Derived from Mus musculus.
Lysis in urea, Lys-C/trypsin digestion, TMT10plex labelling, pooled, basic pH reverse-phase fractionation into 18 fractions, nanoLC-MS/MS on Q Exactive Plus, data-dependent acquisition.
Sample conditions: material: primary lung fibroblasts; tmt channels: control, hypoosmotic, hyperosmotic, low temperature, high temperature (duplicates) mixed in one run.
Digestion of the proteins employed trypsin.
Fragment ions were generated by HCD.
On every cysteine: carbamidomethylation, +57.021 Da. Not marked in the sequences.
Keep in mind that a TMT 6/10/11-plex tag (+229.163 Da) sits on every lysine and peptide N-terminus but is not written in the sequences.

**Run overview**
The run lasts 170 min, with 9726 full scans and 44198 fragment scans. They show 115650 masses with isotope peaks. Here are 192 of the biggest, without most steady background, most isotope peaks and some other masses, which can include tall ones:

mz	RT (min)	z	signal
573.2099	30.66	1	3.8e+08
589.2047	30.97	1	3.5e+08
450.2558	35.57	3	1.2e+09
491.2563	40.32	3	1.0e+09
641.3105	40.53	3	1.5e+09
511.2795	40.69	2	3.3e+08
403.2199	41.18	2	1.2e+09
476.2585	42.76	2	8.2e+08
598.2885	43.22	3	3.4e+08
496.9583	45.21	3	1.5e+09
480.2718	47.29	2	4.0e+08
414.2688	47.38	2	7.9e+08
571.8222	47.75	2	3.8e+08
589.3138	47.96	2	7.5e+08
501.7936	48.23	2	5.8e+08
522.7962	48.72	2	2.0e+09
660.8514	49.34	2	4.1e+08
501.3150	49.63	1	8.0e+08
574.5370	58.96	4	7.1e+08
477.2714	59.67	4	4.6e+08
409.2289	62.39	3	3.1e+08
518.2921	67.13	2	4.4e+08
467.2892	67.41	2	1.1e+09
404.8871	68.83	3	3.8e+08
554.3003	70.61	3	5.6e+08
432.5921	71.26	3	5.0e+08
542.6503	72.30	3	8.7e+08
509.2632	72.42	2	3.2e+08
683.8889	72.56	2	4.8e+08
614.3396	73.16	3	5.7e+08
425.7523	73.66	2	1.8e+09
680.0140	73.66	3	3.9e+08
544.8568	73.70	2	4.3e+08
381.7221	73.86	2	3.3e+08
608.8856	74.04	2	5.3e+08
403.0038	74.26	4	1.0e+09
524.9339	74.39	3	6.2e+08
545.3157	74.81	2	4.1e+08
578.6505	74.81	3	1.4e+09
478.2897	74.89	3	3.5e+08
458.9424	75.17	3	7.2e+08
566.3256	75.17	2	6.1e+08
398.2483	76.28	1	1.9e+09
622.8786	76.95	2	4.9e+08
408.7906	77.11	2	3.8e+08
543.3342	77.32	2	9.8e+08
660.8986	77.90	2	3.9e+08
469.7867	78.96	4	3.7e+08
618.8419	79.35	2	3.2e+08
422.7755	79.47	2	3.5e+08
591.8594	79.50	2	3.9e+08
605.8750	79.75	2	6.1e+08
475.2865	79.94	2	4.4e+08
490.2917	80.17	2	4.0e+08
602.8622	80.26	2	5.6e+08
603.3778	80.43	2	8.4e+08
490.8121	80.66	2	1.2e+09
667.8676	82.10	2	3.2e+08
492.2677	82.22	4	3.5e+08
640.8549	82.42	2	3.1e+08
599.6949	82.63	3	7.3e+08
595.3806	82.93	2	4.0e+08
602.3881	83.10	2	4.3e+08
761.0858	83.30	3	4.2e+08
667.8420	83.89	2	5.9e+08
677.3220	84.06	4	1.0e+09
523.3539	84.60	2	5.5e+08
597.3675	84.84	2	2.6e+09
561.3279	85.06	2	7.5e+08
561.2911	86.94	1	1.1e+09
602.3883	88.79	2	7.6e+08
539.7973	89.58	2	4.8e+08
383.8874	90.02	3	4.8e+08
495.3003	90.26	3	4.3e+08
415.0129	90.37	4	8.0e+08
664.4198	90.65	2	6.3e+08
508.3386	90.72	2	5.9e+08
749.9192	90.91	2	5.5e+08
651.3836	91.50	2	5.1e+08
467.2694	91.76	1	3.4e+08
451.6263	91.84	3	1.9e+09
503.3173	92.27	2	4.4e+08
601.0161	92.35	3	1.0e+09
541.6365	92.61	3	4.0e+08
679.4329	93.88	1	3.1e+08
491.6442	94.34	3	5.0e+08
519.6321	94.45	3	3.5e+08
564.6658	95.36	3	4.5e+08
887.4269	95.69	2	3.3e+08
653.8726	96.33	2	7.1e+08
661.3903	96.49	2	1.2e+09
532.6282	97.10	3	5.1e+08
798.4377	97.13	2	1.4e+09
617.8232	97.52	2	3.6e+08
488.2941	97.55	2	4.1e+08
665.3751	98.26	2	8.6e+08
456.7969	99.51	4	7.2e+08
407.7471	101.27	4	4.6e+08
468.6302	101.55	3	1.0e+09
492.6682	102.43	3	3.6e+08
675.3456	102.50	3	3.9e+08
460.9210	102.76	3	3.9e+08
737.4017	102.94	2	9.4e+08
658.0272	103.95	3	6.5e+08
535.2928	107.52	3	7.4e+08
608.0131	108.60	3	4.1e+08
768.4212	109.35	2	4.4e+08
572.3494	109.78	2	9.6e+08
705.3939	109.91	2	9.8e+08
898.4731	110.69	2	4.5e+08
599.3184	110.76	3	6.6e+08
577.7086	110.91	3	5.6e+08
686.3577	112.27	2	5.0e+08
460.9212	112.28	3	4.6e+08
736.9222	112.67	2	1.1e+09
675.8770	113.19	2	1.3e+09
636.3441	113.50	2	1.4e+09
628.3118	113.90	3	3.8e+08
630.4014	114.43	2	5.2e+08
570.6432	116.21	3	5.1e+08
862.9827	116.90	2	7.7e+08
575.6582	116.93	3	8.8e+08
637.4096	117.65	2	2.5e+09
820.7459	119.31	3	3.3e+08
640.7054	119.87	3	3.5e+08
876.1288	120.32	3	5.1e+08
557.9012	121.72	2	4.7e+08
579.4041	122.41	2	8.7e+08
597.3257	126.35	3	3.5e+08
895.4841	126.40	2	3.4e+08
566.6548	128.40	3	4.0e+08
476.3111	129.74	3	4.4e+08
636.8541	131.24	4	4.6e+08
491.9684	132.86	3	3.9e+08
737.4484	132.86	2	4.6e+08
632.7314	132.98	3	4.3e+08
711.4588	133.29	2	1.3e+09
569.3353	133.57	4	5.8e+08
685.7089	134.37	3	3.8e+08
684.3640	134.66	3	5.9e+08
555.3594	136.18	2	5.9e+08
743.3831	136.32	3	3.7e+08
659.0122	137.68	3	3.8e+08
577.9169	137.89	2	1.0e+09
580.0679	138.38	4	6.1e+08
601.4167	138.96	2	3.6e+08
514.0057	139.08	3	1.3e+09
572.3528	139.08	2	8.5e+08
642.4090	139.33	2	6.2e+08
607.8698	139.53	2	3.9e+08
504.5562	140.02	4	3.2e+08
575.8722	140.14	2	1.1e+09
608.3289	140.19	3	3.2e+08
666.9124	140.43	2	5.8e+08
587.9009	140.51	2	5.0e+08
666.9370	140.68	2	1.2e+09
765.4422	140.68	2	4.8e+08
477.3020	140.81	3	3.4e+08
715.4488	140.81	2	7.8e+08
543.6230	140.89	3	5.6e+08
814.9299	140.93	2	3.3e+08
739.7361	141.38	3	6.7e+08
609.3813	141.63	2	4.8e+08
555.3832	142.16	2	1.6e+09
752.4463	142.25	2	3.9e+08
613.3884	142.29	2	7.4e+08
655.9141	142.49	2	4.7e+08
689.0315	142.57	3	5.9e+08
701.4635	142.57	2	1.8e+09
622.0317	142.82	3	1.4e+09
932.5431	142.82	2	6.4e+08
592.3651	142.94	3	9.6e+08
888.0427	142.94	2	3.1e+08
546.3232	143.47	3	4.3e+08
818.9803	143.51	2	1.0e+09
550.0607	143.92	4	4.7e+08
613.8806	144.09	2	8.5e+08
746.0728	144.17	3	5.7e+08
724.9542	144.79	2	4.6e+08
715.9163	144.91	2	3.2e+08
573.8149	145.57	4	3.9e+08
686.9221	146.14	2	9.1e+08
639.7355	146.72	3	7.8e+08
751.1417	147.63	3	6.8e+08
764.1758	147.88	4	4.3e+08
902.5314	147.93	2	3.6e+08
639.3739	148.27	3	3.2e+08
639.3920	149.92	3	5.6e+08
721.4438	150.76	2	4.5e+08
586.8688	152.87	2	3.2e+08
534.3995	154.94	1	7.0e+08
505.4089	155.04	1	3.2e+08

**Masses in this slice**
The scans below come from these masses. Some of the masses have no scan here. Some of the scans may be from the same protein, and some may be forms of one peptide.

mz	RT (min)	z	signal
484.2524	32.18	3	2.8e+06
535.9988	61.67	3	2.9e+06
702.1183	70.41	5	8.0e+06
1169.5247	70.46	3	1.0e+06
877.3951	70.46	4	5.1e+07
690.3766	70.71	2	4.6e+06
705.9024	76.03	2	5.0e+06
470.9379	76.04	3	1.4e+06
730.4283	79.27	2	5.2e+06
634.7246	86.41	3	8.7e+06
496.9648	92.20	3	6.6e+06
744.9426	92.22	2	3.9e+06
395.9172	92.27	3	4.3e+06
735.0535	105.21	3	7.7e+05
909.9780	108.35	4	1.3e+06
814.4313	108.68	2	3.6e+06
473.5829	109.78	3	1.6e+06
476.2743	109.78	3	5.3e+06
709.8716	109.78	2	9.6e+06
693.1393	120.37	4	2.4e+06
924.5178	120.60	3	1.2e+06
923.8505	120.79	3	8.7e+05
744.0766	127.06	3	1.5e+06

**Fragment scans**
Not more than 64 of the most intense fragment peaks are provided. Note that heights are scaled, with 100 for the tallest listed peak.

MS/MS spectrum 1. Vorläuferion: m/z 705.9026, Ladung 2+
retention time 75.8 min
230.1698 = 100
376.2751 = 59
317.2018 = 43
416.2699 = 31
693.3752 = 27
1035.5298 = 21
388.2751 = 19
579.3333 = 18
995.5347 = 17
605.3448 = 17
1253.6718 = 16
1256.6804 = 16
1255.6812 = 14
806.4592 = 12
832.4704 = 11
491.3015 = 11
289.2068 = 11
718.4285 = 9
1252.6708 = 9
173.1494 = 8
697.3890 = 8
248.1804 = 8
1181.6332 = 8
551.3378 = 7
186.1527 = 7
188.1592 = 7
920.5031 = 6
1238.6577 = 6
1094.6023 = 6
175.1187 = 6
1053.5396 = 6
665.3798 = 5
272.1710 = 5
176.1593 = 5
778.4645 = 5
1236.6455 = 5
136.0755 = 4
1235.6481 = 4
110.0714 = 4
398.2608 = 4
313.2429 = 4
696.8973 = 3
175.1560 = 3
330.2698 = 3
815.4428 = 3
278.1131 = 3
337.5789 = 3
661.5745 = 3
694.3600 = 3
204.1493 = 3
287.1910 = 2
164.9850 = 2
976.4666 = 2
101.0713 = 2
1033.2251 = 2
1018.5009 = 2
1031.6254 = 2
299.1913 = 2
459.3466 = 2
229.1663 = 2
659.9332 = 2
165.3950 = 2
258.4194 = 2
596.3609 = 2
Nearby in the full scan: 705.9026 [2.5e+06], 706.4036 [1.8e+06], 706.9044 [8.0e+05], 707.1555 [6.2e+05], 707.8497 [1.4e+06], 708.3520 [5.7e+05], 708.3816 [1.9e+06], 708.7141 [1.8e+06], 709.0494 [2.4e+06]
Fragment assignments: 136.0755 is imm Y, 230.1698 is whole tag, 278.1131 is internal YN, 289.2068 is a(1), 317.2018 is b(1), 376.2751 is y(1), 388.2751 is a(2), 398.2608 is b(2)-H2O, 416.2699 is b(2), 491.3015 is y(2), 551.3378 is a(3), 579.3333 is b(3), 605.3448 is y(3), 665.3798 is a(4), 693.3752 is b(4), 696.8973 is precursor-H2O++, 697.3890 is precursor-NH3++, 718.4285 is y(4), 778.4645 is a(5), 806.4592 is b(5), 815.4428 is y(5)-NH3, 832.4704 is y(5), 920.5031 is b(6), 995.5347 is y(6), 1018.5009 is b(7)-NH3, 1035.5298 is b(7), 1094.6023 is y(7)
Peptide call: SVYNLNDK
P(correct): 99%
From: DNA ligase 3 (Lig3, P97386)

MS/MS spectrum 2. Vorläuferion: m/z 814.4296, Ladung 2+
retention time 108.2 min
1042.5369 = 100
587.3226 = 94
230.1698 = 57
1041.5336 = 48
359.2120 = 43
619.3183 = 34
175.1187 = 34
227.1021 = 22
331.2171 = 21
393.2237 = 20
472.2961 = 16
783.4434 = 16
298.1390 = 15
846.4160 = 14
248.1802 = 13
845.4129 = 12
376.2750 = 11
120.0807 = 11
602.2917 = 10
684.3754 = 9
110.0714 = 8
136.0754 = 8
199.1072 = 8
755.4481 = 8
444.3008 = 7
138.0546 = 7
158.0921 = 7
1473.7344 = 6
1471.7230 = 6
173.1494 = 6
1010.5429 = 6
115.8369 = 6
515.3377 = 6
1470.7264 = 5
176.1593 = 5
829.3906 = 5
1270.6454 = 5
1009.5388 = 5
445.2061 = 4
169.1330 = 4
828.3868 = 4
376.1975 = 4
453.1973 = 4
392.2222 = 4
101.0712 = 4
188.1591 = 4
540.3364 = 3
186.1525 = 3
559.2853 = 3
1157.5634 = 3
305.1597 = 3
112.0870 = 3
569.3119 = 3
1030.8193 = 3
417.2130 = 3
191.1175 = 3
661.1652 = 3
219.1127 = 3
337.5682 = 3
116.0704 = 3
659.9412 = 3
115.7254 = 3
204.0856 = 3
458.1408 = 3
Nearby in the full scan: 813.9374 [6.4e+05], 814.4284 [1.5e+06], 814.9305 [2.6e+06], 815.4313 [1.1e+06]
Fragment assignments: 112.0870 is imm R-NH3, 120.0807 is imm F, 158.0921 is y(1)-NH3, 175.1187 is y(1), 191.1175 is internal AF-CO, 199.1072 is internal PE-CO, 219.1127 is internal AF, 227.1021 is internal PE, 230.1698 is whole tag, 298.1390 is internal PEA, 305.1597 is y(2)-NH3, 331.2171 is a(1), 359.2120 is b(1), 376.1975 is y(3)-NH3, 393.2237 is y(3), 444.3008 is a(2), 445.2061 is internal PEAF, 453.1973 is internal PEPE, 472.2961 is b(2), 569.3119 is b(3)-H2O, 587.3226 is b(3), 602.2917 is y(5)-NH3, 619.3183 is y(5), 684.3754 is b(4), 755.4481 is a(5), 783.4434 is b(5), 828.3868 is y(7)-NH3, 845.4129 is y(7), 1009.5388 is b(7), 1041.5336 is y(9)
Peptide call: ELDPVPEPEAFR
P(correct): 99%
From: Transport and Golgi organization protein 1 homolog (Mia3, Q8BI84)

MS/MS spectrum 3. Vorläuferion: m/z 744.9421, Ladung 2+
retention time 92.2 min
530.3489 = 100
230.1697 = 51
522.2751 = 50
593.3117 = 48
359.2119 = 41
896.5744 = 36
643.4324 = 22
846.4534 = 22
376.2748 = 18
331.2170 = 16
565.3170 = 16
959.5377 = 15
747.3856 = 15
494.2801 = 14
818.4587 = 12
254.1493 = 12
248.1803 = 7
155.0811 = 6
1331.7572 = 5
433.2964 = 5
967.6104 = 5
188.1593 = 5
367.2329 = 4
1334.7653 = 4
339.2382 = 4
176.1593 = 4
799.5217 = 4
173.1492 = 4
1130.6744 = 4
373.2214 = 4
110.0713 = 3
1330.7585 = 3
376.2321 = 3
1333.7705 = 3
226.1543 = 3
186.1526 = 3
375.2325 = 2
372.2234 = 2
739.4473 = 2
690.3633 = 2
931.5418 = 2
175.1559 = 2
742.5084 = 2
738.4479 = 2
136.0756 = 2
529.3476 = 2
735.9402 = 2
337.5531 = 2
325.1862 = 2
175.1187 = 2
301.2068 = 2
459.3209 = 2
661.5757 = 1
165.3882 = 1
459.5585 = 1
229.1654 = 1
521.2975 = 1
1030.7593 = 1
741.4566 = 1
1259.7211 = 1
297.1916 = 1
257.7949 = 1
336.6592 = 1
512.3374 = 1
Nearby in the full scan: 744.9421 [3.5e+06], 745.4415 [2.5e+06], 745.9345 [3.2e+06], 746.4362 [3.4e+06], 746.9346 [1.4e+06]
Fragment assignments: 136.0756 is imm Y, 155.0811 is internal PG, 230.1697 is whole tag, 254.1493 is internal PGV, 325.1862 is internal APGV, 331.2170 is a(1), 359.2119 is b(1), 367.2329 is internal PGVL, 376.2748 is y(1), 433.2964 is y(2), 494.2801 is a(2), 512.3374 is y(3)-H2O, 522.2751 is b(2), 530.3489 is y(3), 565.3170 is a(3), 593.3117 is b(3), 643.4324 is y(4), 690.3633 is b(4), 735.9402 is precursor-H2O++, 747.3856 is b(5), 799.5217 is y(6), 818.4587 is a(6), 846.4534 is b(6), 896.5744 is y(7), 931.5418 is a(7), 959.5377 is b(7), 967.6104 is y(8), 1130.6744 is y(9)
Peptide call: EYAPGVLPGK
P(correct): 99%
From: Transport and Golgi organization protein 1 homolog (Mia3, Q8BI84)

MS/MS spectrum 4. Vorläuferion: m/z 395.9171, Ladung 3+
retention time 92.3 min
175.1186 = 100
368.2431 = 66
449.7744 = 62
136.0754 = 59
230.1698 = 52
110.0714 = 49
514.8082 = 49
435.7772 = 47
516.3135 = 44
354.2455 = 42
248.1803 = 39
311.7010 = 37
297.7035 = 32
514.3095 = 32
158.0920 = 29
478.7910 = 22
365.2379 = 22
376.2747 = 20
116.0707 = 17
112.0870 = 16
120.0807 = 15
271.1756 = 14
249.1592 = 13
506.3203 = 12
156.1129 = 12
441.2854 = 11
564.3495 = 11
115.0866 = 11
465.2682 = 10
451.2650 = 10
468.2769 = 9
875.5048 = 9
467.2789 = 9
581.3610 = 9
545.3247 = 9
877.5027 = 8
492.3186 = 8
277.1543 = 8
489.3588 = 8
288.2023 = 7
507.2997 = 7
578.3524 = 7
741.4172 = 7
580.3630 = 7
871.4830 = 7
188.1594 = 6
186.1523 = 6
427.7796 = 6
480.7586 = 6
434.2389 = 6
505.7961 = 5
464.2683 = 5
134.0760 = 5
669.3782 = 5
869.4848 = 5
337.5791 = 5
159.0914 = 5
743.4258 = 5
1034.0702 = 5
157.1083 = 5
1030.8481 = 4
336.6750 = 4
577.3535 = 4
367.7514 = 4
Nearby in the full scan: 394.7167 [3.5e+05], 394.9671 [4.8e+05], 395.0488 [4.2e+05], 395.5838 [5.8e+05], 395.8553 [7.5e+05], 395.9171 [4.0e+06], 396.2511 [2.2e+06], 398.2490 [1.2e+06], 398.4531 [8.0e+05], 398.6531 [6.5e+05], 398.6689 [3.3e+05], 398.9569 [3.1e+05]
Fragment assignments: nothing assigned
Peptide call: not identified

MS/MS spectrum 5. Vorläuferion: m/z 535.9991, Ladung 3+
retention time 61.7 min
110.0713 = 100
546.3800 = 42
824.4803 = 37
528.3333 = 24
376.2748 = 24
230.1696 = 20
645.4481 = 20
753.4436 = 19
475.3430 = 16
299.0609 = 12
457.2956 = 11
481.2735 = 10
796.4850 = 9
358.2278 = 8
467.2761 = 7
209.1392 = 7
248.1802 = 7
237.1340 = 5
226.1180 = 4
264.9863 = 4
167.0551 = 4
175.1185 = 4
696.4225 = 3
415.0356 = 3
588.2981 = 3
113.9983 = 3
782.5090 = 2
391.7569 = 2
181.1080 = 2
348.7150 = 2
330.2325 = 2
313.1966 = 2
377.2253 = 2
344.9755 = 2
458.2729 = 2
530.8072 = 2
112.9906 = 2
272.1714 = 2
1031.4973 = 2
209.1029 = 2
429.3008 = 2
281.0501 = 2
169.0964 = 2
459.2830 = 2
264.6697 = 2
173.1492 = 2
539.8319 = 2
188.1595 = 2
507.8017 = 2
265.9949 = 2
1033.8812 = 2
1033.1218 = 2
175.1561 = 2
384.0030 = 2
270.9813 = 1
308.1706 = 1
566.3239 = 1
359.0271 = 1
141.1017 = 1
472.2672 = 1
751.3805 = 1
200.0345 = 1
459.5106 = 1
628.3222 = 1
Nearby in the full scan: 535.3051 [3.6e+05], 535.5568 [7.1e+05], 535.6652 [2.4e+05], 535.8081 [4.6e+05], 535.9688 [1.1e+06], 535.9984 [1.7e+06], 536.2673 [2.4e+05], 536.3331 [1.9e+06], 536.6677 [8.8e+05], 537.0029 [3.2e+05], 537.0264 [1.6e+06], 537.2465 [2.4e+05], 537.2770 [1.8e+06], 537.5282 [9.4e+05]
Fragment assignments: 110.0713 is imm H, 141.1017 is internal AP-CO, 169.0964 is internal AP, 181.1080 is internal AH-CO, 209.1029 is internal AH, 209.1392 is internal HV-CO, 226.1180 is internal PAG, 230.1696 is whole tag, 237.1340 is internal HV, 308.1706 is internal AHV, 330.2325 is a(1), 358.2278 is b(1), 376.2748 is y(1), 391.7569 is y(5)++, 429.3008 is a(2), 457.2956 is b(2), 472.2672 is b(8)-H2O++, 475.3430 is y(2), 481.2735 is b(8)++, 528.3333 is b(3), 530.8072 is b(9)++, 539.8319 is y(9)++, 546.3800 is y(3), 566.3239 is b(10)++, 645.4481 is y(4), 696.4225 is b(5), 753.4436 is b(6), 782.5090 is y(5), 796.4850 is a(7), 824.4803 is b(7)
Peptide call: QVAPAGAHVAVK
P(correct): 99%
From: Polynucleotide 5'-hydroxyl-kinase NOL9 (Nol9, Q3TZX8)

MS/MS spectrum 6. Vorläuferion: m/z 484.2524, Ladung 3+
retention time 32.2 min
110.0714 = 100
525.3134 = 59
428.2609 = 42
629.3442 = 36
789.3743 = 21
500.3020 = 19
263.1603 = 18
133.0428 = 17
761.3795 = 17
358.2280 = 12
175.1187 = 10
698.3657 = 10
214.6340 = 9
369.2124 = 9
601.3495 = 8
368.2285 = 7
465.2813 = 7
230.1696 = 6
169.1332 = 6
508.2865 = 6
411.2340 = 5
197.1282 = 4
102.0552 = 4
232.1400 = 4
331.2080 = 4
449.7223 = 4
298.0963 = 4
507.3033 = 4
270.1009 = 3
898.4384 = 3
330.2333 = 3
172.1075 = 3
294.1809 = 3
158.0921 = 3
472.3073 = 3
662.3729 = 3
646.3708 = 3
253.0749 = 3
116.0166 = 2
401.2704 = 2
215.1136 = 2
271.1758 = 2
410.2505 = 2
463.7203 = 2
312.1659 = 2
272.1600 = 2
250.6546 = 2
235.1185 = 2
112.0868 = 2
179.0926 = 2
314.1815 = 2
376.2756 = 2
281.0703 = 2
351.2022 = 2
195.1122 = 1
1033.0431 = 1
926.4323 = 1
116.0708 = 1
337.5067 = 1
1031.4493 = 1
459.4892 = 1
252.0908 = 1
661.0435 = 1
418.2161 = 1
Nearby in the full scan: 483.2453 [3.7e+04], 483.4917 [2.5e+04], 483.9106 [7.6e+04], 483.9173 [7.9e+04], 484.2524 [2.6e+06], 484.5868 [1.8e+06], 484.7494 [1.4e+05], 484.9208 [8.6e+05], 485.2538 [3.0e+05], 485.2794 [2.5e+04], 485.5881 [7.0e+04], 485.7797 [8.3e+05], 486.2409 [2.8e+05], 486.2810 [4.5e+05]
Fragment assignments: 102.0552 is imm E, 110.0714 is imm H, 112.0868 is imm R-NH3, 133.0428 is imm C(cam), 158.0921 is y(1)-NH3, 169.1332 is internal PV-CO, 175.1187 is y(1), 195.1122 is internal PP, 197.1282 is internal PV, 214.6340 is y(4)++, 215.1136 is y(2)-NH3, 230.1696 is whole tag, 232.1400 is y(2), 235.1185 is internal HP, 263.1603 is y(5)++, 270.1009 is internal CH-CO, 294.1809 is internal PPV, 298.0963 is internal CH, 314.1815 is y(3)-NH3, 330.2333 is a(1), 331.2080 is y(3), 351.2022 is internal PPVG, 358.2280 is b(1), 401.2704 is a(2), 410.2505 is y(4)-H2O, 411.2340 is y(4)-NH3, 428.2609 is y(4), 463.7203 is b(6)++, 472.3073 is a(3), 500.3020 is b(3), 508.2865 is y(5)-NH3, 525.3134 is y(5), 601.3495 is a(4), 629.3442 is b(4), 662.3729 is y(6), 761.3795 is a(5), 789.3743 is b(5), 898.4384 is a(6), 926.4323 is b(6)
Peptide call: QAAECHPPVGR
P(correct): 99%
From: Cohesin subunit SA-2 (Stag2, O35638)

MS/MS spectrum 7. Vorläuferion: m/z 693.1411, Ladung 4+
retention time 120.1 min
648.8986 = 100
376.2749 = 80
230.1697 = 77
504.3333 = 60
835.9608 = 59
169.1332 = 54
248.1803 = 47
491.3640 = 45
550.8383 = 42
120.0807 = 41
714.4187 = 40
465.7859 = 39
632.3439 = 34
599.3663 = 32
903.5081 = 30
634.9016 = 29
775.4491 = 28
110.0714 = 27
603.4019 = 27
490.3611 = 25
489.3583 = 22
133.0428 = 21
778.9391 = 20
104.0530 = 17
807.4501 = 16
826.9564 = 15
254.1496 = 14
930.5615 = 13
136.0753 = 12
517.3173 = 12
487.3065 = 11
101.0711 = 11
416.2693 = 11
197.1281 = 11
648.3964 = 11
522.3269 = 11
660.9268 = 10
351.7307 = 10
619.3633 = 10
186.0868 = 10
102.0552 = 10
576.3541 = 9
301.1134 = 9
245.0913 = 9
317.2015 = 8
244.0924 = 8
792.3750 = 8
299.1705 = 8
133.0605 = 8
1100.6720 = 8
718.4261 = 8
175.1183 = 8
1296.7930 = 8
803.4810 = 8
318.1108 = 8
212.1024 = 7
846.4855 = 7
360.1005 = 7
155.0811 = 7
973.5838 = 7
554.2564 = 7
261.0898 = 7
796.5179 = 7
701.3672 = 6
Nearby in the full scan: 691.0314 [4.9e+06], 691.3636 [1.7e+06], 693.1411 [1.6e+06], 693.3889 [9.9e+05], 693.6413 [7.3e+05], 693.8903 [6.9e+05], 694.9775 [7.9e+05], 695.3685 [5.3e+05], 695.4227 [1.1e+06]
Fragment assignments: 101.0711 is imm Q, 102.0552 is imm E, 104.0530 is imm M, 155.0811 is internal GP, 169.1332 is internal PV-CO, 186.0868 is internal GAG, 197.1281 is internal PV, 212.1024 is internal GGP, 230.1697 is whole tag, 244.0924 is internal EGG, 254.1496 is internal GPV, 261.0898 is internal ME, 301.1134 is internal GAGD, 318.1108 is internal MEG, 351.7307 is b(2)++, 376.2749 is y(1), 465.7859 is b(4)++, 487.3065 is y(2)-NH3, 504.3333 is y(2), 522.3269 is b(5)++, 550.8383 is b(6)++, 599.3663 is b(7)++, 603.4019 is y(3), 648.8986 is b(8)++, 714.4187 is b(9)++, 718.4261 is y(4), 775.4491 is y(5), 778.9391 is b(10)++, 807.4501 is b(11)++, 826.9564 is b(12)-H2O++, 835.9608 is b(12)++, 846.4855 is y(6), 903.5081 is y(7), 930.5615 is b(4), 1100.6720 is b(6), 1296.7930 is b(8)
Peptide call: KDIDLGPVMEGGPVGAGDVQK
P(correct): 99%
From: Transport and Golgi organization protein 1 homolog (Mia3, Q8BI84)

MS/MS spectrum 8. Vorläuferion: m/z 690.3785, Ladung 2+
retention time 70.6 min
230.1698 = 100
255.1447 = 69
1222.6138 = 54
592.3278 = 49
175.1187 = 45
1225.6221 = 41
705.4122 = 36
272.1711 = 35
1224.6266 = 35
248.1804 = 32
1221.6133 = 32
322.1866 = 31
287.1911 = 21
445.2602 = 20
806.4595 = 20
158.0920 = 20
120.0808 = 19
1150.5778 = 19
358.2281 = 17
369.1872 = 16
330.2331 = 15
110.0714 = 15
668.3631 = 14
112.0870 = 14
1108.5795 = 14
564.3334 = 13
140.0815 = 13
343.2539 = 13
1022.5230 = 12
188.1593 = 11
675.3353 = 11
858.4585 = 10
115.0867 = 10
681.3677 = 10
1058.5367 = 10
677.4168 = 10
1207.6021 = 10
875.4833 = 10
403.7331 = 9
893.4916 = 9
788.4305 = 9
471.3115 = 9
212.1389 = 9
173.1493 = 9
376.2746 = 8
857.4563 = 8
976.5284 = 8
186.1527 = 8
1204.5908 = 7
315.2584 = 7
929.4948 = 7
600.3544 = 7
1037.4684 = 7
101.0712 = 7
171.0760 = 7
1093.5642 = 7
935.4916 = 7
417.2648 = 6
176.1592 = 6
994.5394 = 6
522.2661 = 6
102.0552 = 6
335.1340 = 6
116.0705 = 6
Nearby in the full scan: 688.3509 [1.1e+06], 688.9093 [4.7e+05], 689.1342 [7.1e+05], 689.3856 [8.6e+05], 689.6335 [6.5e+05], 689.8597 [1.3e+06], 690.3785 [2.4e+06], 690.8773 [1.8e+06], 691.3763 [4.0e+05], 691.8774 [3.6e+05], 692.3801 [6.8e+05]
Fragment assignments: 112.0870 is imm R-NH3, 120.0808 is imm F, 158.0920 is y(1)-NH3, 175.1187 is y(1), 230.1698 is whole tag, 255.1447 is y(2)-NH3, 272.1711 is y(2), 287.1911 is b(1), 330.2331 is a(2), 358.2281 is b(2), 369.1872 is y(3)-NH3, 417.2648 is a(3), 445.2602 is b(3), 564.3334 is a(4), 592.3278 is b(4), 675.3353 is y(6), 677.4168 is a(5), 681.3677 is precursor-H2O++, 705.4122 is b(5), 788.4305 is y(7), 806.4595 is b(6), 875.4833 is b(7)-H2O, 893.4916 is b(7), 935.4916 is y(8), 976.5284 is b(8)-H2O, 994.5394 is b(8), 1022.5230 is y(9), 1093.5642 is y(10), 1108.5795 is b(9)
Peptide call: GASFITSTNPR
P(correct): 99%
From: DNA ligase 3 (Lig3, P97386)

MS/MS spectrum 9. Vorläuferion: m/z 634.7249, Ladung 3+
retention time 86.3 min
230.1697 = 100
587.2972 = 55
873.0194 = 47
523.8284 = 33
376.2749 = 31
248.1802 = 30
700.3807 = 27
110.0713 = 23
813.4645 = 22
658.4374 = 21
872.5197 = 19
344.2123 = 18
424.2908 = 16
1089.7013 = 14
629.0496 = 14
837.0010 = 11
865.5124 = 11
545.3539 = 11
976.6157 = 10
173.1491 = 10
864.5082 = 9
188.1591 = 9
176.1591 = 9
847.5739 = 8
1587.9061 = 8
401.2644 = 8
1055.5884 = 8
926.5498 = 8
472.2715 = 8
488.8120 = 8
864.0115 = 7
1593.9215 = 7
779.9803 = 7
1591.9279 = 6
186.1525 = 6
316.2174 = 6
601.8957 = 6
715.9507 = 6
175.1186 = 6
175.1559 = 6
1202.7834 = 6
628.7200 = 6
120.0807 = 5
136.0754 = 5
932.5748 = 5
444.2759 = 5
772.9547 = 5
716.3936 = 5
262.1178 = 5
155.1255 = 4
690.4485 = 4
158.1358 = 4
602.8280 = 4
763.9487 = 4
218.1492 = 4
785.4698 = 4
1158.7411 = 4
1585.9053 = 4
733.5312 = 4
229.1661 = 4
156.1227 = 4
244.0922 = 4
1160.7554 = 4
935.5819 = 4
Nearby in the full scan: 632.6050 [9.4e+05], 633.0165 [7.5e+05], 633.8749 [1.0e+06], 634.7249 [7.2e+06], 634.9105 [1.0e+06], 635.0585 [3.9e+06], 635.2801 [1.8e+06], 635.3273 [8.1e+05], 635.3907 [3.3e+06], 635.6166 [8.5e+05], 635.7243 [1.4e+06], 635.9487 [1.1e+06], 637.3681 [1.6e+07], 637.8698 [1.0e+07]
Fragment assignments: 230.1697 is whole tag, 244.0922 is internal QD, 316.2174 is a(1), 344.2123 is b(1), 376.2749 is y(1), 424.2908 is y(3)++, 444.2759 is a(2), 472.2715 is b(2), 488.8120 is y(4)++, 545.3539 is y(5)++, 587.2972 is b(3), 601.8957 is y(6)++, 628.7200 is precursor-H2O+++, 629.0496 is precursor-NH3+++, 658.4374 is y(7)++, 700.3807 is b(4), 715.9507 is y(8)++, 733.5312 is y(2), 763.9487 is b(9)++, 779.9803 is y(9)++, 785.4698 is a(5), 813.4645 is b(5), 847.5739 is y(3), 926.5498 is b(6), 976.6157 is y(4), 1055.5884 is b(7), 1089.7013 is y(5), 1202.7834 is y(6)
Peptide call: NQDLILENKK
P(correct): 99%
From: Transport and Golgi organization protein 1 homolog (Mia3, Q8BI84)

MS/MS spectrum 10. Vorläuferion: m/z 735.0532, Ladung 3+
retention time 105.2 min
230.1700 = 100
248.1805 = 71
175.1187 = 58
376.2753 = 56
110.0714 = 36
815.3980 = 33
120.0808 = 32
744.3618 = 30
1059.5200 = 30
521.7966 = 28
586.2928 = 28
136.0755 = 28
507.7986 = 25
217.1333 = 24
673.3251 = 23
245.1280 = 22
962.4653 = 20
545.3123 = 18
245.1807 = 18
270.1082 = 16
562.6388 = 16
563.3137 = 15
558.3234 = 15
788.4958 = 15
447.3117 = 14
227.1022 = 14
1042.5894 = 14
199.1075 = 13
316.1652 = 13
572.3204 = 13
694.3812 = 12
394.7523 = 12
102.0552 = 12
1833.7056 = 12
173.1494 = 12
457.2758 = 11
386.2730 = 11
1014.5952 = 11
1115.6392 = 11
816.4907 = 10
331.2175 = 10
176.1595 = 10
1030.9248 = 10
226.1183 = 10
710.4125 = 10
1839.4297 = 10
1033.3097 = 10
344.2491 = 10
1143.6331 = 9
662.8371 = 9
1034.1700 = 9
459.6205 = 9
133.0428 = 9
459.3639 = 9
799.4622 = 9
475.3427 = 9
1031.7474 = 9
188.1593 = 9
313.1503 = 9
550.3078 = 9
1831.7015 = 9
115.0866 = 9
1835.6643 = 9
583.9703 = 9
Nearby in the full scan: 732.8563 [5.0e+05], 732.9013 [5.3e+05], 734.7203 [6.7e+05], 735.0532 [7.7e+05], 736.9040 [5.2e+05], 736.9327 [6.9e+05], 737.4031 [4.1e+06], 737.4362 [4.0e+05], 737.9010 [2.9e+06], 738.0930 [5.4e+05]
Fragment assignments: 102.0552 is imm E, 120.0808 is imm F, 175.1187 is y(1), 226.1183 is internal PAG, 230.1700 is whole tag, 313.1503 is internal SPAG, 316.1652 is internal PFA, 386.2730 is b(1), 457.2758 is b(6)++, 521.7966 is b(7)++, 563.3137 is b(8)-H2O++, 572.3204 is b(8)++, 586.2928 is y(6), 673.3251 is y(7), 694.3812 is b(10)++, 744.3618 is y(8), 788.4958 is a(5), 799.4622 is b(5)-NH3, 815.3980 is y(9), 816.4907 is b(5), 962.4653 is y(10), 1014.5952 is a(7), 1042.5894 is b(7), 1059.5200 is y(11), 1115.6392 is a(8), 1143.6331 is b(8)
Peptide call: RPVSFPETPFAASPAGADR selected as M+1
P(correct): 99%
From: Signal-induced proliferation-associated 1-like protein 3 (Sipa1l3, G3X9J0)

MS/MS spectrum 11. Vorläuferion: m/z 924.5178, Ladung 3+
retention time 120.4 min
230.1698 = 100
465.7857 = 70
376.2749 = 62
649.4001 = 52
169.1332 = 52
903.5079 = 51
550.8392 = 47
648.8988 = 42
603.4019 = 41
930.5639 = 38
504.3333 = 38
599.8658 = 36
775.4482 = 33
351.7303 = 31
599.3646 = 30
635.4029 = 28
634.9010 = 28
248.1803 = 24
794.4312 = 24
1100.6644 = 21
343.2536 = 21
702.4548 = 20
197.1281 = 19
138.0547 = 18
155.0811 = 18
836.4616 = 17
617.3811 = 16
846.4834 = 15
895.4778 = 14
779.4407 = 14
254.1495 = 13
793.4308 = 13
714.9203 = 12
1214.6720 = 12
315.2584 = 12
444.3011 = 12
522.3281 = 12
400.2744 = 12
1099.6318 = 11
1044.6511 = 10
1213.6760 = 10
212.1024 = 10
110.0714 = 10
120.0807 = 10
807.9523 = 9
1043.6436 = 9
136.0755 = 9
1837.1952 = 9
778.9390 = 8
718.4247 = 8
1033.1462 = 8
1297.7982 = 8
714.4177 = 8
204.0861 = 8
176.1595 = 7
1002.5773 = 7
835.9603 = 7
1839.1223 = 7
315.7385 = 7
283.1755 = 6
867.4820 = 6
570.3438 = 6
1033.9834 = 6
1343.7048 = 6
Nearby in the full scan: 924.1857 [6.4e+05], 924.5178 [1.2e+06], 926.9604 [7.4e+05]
Fragment assignments: 155.0811 is internal GP, 169.1332 is internal PV-CO, 197.1281 is internal PV, 212.1024 is internal GGP, 230.1698 is whole tag, 254.1495 is internal GPV, 351.7303 is b(2)++, 376.2749 is y(1), 465.7857 is b(4)++, 504.3333 is y(2), 522.3281 is b(5)++, 550.8392 is b(6)++, 599.3646 is b(7)++, 599.8658 is b(7)++ isotope, 603.4019 is y(3), 648.8988 is b(8)++, 649.4001 is b(8)++ isotope, 702.4548 is b(2), 714.4177 is b(9)++, 714.9203 is b(9)++ isotope, 718.4247 is y(4), 775.4482 is y(5), 778.9390 is b(10)++, 779.4407 is b(10)++ isotope, 835.9603 is b(12)++, 836.4616 is b(12)++ isotope, 846.4834 is y(6), 903.5079 is y(7), 930.5639 is b(4), 1002.5773 is y(8), 1043.6436 is b(5), 1044.6511 is b(5) isotope, 1099.6318 is y(9), 1100.6644 is b(6), 1213.6760 is y(11), 1214.6720 is y(11) isotope
Peptide call: KDIDLGPVMEGGPVGAGDVQK selected as M+2
P(correct): 99%
From: Transport and Golgi organization protein 1 homolog (Mia3, Q8BI84)

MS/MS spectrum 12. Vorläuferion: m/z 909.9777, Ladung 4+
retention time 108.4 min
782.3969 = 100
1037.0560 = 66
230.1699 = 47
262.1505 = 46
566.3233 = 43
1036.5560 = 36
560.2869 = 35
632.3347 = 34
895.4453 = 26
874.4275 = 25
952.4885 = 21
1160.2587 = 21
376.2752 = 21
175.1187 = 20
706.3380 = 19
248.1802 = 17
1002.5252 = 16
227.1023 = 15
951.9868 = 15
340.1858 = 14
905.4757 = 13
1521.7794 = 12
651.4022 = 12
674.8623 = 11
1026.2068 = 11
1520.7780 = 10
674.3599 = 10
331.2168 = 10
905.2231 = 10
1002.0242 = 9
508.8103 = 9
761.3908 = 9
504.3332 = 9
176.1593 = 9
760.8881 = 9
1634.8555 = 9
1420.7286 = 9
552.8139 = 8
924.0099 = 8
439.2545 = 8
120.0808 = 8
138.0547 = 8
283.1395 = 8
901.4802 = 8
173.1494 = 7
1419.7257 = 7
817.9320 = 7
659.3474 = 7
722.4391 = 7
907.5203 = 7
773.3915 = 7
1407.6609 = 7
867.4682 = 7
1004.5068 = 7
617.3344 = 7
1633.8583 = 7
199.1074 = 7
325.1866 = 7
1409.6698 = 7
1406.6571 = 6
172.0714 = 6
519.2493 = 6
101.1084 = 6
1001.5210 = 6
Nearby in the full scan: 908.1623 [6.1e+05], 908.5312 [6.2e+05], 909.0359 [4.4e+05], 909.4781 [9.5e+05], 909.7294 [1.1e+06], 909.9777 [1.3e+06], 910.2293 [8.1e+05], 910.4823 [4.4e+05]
Fragment assignments: 175.1187 is y(1), 199.1074 is internal PE-CO, 227.1023 is internal PE, 230.1699 is whole tag, 262.1505 is y(2), 331.2168 is b(1), 340.1858 is internal PEL, 439.2545 is internal PELV, 508.8103 is b(5)++, 519.2493 is y(4), 552.8139 is y(7)++, 560.2869 is b(3), 566.3233 is b(6)++, 617.3344 is y(8)++, 632.3347 is y(5), 674.3599 is b(8)++, 674.8623 is b(8)++ isotope, 760.8881 is y(11)++, 761.3908 is y(11)++ isotope, 773.3915 is b(10)-H2O++, 782.3969 is b(10)++, 895.4453 is b(12)++, 905.2231 is precursor-NH3++++, 905.4757 is precursor-NH3++++ isotope, 951.9868 is b(13)++, 952.4885 is b(13)++ isotope, 1001.5210 is b(14)++, 1002.0242 is b(14)++ isotope, 1002.5252 is b(14)++ 2nd isotope, 1036.5560 is y(16)++, 1037.0560 is y(16)++ isotope, 1419.7257 is y(10), 1420.7286 is y(10) isotope, 1520.7780 is y(11), 1521.7794 is y(11) isotope, 1633.8583 is y(12), 1634.8555 is y(12) isotope
Peptide call: TNDVKDSETDPELVITGEEKDIQESR selected as M+2
P(correct): 99%
From: Transport and Golgi organization protein 1 homolog (Mia3, Q8BI84)

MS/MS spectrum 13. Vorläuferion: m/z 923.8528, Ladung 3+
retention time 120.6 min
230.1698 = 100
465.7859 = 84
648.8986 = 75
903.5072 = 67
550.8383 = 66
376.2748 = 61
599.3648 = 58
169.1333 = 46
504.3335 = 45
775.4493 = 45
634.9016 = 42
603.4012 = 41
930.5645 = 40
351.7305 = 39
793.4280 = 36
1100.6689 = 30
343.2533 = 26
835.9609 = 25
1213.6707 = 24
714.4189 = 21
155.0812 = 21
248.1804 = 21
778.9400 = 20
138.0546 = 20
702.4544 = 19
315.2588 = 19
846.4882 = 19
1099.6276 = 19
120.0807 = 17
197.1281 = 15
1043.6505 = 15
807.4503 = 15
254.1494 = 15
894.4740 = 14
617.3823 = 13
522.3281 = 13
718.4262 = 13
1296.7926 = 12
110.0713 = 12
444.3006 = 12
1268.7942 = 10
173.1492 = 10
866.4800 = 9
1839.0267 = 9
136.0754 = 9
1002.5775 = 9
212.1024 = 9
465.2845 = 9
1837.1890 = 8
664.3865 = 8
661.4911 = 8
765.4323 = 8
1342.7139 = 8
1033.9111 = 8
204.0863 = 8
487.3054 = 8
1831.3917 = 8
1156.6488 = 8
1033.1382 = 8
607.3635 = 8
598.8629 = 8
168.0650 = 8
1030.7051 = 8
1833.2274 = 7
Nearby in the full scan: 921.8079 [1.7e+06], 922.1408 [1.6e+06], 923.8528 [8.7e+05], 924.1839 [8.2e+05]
The same neutral mass as scan 7, at another charge. The peaks in common include scan 7's b(12)++, y(1), y(2), y(3), y(4), y(5), y(6) and y(7).
Fragment assignments: 155.0812 is internal GP, 169.1333 is internal PV-CO, 197.1281 is internal PV, 212.1024 is internal GGP, 230.1698 is whole tag, 254.1494 is internal GPV, 351.7305 is b(2)++, 376.2748 is y(1), 465.7859 is b(4)++, 487.3054 is y(2)-NH3, 504.3335 is y(2), 522.3281 is b(5)++, 550.8383 is b(6)++, 599.3648 is b(7)++, 603.4012 is y(3), 648.8986 is b(8)++, 702.4544 is b(2), 714.4189 is b(9)++, 718.4262 is y(4), 775.4493 is y(5), 778.9400 is b(10)++, 807.4503 is b(11)++, 835.9609 is b(12)++, 846.4882 is y(6), 903.5072 is y(7), 930.5645 is b(4), 1002.5775 is y(8), 1043.6505 is b(5), 1099.6276 is y(9), 1100.6689 is b(6), 1156.6488 is y(10), 1213.6707 is y(11), 1268.7942 is a(8), 1296.7926 is b(8), 1342.7139 is y(12)
Peptide call: KDIDLGPVMEGGPVGAGDVQK
P(correct): 99%
From: Transport and Golgi organization protein 1 homolog (Mia3, Q8BI84)

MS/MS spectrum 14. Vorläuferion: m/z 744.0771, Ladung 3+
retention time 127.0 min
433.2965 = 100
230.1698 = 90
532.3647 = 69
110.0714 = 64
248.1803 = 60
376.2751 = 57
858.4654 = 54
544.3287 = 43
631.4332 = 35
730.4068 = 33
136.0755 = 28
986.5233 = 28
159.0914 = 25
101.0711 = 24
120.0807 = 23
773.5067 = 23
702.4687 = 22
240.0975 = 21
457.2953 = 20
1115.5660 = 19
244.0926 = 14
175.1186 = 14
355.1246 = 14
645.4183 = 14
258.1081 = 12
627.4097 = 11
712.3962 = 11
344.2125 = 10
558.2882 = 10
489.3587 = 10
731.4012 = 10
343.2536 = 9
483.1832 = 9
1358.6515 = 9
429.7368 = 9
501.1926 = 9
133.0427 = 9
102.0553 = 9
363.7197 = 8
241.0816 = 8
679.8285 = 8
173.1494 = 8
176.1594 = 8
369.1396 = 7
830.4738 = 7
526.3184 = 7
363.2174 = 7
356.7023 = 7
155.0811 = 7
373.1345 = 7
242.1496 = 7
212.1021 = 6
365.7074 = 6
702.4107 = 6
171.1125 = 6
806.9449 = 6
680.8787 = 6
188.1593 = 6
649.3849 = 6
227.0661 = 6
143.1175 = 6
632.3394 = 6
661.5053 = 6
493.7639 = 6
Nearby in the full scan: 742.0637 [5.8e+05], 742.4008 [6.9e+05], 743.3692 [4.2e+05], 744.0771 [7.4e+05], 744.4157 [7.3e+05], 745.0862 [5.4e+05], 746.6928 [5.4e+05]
Fragment assignments: 101.0711 is imm Q, 102.0553 is imm E, 143.1175 is internal VA-CO, 159.0914 is imm W, 171.1125 is internal VA, 230.1698 is whole tag, 240.0975 is internal QE-H2O, 242.1496 is internal VAA, 244.0926 is internal QD, 258.1081 is internal QE, 344.2125 is b(1), 355.1246 is internal EQD-H2O, 373.1345 is internal EQD, 376.2751 is y(1), 433.2965 is y(2), 457.2953 is b(2), 501.1926 is internal QEQD, 526.3184 is b(3)-H2O, 532.3647 is y(3), 544.3287 is b(3), 631.4332 is y(4), 702.4107 is a(4), 702.4687 is y(5), 712.3962 is b(4)-H2O, 730.4068 is b(4), 773.5067 is y(6), 830.4738 is a(5), 858.4654 is b(5), 986.5233 is b(6), 1115.5660 is b(7), 1358.6515 is b(9)
Peptide call: NLSWQQEQDVAAVVGK
P(correct): 99%
From: Transport and Golgi organization protein 1 homolog (Mia3, Q8BI84)

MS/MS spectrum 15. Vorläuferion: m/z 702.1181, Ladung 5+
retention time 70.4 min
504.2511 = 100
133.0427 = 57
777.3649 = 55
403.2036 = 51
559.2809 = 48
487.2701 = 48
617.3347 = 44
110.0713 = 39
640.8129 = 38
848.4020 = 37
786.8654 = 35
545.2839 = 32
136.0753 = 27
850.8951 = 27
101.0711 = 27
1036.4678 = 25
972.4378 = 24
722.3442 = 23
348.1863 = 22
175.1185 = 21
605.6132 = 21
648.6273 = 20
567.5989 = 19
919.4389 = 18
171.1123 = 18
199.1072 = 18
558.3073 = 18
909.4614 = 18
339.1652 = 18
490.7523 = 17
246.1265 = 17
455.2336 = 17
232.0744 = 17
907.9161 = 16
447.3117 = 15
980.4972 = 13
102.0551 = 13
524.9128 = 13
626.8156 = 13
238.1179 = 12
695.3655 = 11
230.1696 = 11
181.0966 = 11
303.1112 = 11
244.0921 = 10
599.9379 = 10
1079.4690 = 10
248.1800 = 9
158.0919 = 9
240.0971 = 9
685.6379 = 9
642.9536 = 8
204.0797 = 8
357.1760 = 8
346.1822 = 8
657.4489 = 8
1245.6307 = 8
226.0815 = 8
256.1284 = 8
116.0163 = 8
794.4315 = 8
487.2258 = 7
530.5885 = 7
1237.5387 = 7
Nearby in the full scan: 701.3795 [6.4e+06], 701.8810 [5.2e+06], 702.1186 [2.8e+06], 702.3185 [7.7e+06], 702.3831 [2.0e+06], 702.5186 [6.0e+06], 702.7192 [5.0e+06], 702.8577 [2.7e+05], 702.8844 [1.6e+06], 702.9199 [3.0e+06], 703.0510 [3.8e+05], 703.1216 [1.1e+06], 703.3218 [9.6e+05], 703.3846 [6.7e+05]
Fragment assignments: 101.0711 is imm Q, 102.0551 is imm E, 110.0713 is imm H, 133.0427 is imm C(cam), 136.0753 is imm Y, 158.0919 is y(1)-NH3, 171.1123 is internal PT-CO, 175.1185 is y(1), 181.0966 is internal PT-H2O, 199.1072 is internal PT, 204.0797 is internal CA-CO, 226.0815 is internal NE-H2O, 230.1696 is whole tag, 232.0744 is internal CA, 238.1179 is internal PTG-H2O, 244.0921 is internal NE, 256.1284 is internal PTG, 303.1112 is internal CAA, 346.1822 is y(3), 348.1863 is b(5)++, 357.1760 is internal PTGT, 403.2036 is y(4), 455.2336 is b(7)++, 487.2258 is y(5)-NH3, 487.2701 is b(3), 490.7523 is b(8)++, 504.2511 is y(5), 524.9128 is b(12)+++, 558.3073 is b(4), 559.2809 is b(9)++, 567.5989 is b(13)+++, 605.6132 is b(14)+++, 617.3347 is y(6), 640.8129 is b(10)++, 648.6273 is b(15)+++, 695.3655 is b(5), 722.3442 is b(11)++, 777.3649 is y(7), 786.8654 is b(12)++, 794.4315 is b(6), 848.4020 is y(8), 850.8951 is b(13)++, 907.9161 is b(14)++, 909.4614 is b(7), 919.4389 is y(9), 972.4378 is b(15)++, 980.4972 is b(8), 1036.4678 is b(16)++, 1079.4690 is y(10), 1237.5387 is y(12)
Peptide call: AADAHVDAHYYEQNEQPTGTCAACITGGNR
P(correct): 99%
From: Adenosine kinase (Adk, P55264)

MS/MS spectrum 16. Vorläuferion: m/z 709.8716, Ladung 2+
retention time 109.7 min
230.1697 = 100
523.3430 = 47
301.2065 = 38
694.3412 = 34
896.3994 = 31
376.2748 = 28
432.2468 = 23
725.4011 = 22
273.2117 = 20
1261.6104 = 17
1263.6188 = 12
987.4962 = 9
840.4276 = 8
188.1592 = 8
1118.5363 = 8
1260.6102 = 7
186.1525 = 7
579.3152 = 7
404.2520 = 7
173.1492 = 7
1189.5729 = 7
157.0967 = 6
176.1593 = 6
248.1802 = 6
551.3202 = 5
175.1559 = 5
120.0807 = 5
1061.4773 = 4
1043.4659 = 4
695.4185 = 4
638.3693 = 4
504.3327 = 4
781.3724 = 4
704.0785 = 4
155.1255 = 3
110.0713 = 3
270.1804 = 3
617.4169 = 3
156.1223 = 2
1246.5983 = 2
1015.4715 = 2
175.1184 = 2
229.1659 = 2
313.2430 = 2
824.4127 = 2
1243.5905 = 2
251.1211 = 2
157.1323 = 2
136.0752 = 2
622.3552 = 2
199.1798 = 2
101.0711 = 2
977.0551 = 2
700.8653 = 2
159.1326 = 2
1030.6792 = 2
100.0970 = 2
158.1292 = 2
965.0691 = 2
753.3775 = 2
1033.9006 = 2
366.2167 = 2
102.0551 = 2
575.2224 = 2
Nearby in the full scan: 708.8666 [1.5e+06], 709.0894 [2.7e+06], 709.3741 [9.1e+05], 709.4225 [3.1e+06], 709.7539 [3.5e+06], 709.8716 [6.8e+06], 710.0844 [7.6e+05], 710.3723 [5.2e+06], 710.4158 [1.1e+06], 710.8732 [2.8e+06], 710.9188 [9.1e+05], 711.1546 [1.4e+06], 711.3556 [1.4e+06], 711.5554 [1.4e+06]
Fragment assignments: 120.0807 is imm F, 230.1697 is whole tag, 273.2117 is a(1), 301.2065 is b(1), 376.2748 is y(1), 404.2520 is a(2), 432.2468 is b(2), 523.3430 is y(2), 551.3202 is a(3), 579.3152 is b(3), 638.3693 is y(3), 694.3412 is b(4), 700.8653 is precursor-H2O++, 725.4011 is y(4), 753.3775 is a(5), 781.3724 is b(5), 840.4276 is y(5), 896.3994 is b(6), 987.4962 is y(6), 1015.4715 is a(7), 1043.4659 is b(7), 1118.5363 is y(7)
Peptide call: AMFDSDFK
P(correct): 99%
From: PCI domain-containing protein 2 (Pcid2, Q8BFV2)

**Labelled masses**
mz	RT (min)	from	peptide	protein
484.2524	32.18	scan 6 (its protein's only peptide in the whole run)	QAAECHPPVGR	Stag2 (rests on one peptide)
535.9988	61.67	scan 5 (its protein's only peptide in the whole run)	QVAPAGAHVAVK	Nol9 (rests on one peptide)
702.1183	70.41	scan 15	AADAHVDAHYYEQNEQPTGTCAACITGGNR	Adk
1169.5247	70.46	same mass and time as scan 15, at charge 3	AADAHVDAHYYEQNEQPTGTCAACITGGNR	Adk
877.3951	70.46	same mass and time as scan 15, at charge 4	AADAHVDAHYYEQNEQPTGTCAACITGGNR	Adk
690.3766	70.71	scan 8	GASFITSTNPR	Lig3
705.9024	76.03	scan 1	SVYNLNDK	Lig3
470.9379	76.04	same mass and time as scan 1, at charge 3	SVYNLNDK	Lig3
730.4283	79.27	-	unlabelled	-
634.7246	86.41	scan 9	NQDLILENKK	Mia3
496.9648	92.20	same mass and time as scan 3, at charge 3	EYAPGVLPGK	Mia3
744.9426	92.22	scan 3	EYAPGVLPGK	Mia3
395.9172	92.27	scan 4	unlabelled	-
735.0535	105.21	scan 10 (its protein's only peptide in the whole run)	RPVSFPETPFAASPAGADR selected as M+1	Sipa1l3 (rests on one peptide)
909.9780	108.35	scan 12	TNDVKDSETDPELVITGEEKDIQESR selected as M+2	Mia3
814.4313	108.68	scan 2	ELDPVPEPEAFR	Mia3
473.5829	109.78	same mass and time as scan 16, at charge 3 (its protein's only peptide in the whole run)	AMFDSDFK	Pcid2 (rests on one peptide)
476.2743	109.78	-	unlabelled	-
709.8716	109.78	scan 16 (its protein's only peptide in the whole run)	AMFDSDFK	Pcid2 (rests on one peptide)
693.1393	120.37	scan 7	KDIDLGPVMEGGPVGAGDVQK	Mia3
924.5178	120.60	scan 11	KDIDLGPVMEGGPVGAGDVQK selected as M+2	Mia3
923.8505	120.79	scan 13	KDIDLGPVMEGGPVGAGDVQK	Mia3
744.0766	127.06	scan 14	NLSWQQEQDVAAVVGK	Mia3

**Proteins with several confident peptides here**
- Scans 1 and 8: 2 peptides of DNA ligase 3 (Lig3, P97386). These scans cover residues 215-225 and 322-329 of its 1015 residues.
- Scans 2, 3, 7, 9, 11, 12, 13 and 14: 6 peptides of Transport and Golgi organization protein 1 homolog (Mia3, Q8BI84). These scans cover residues 175-186, 435-460, 631-646, 1134-1154, 1327-1336 and 1838-1847 of its 1930 residues.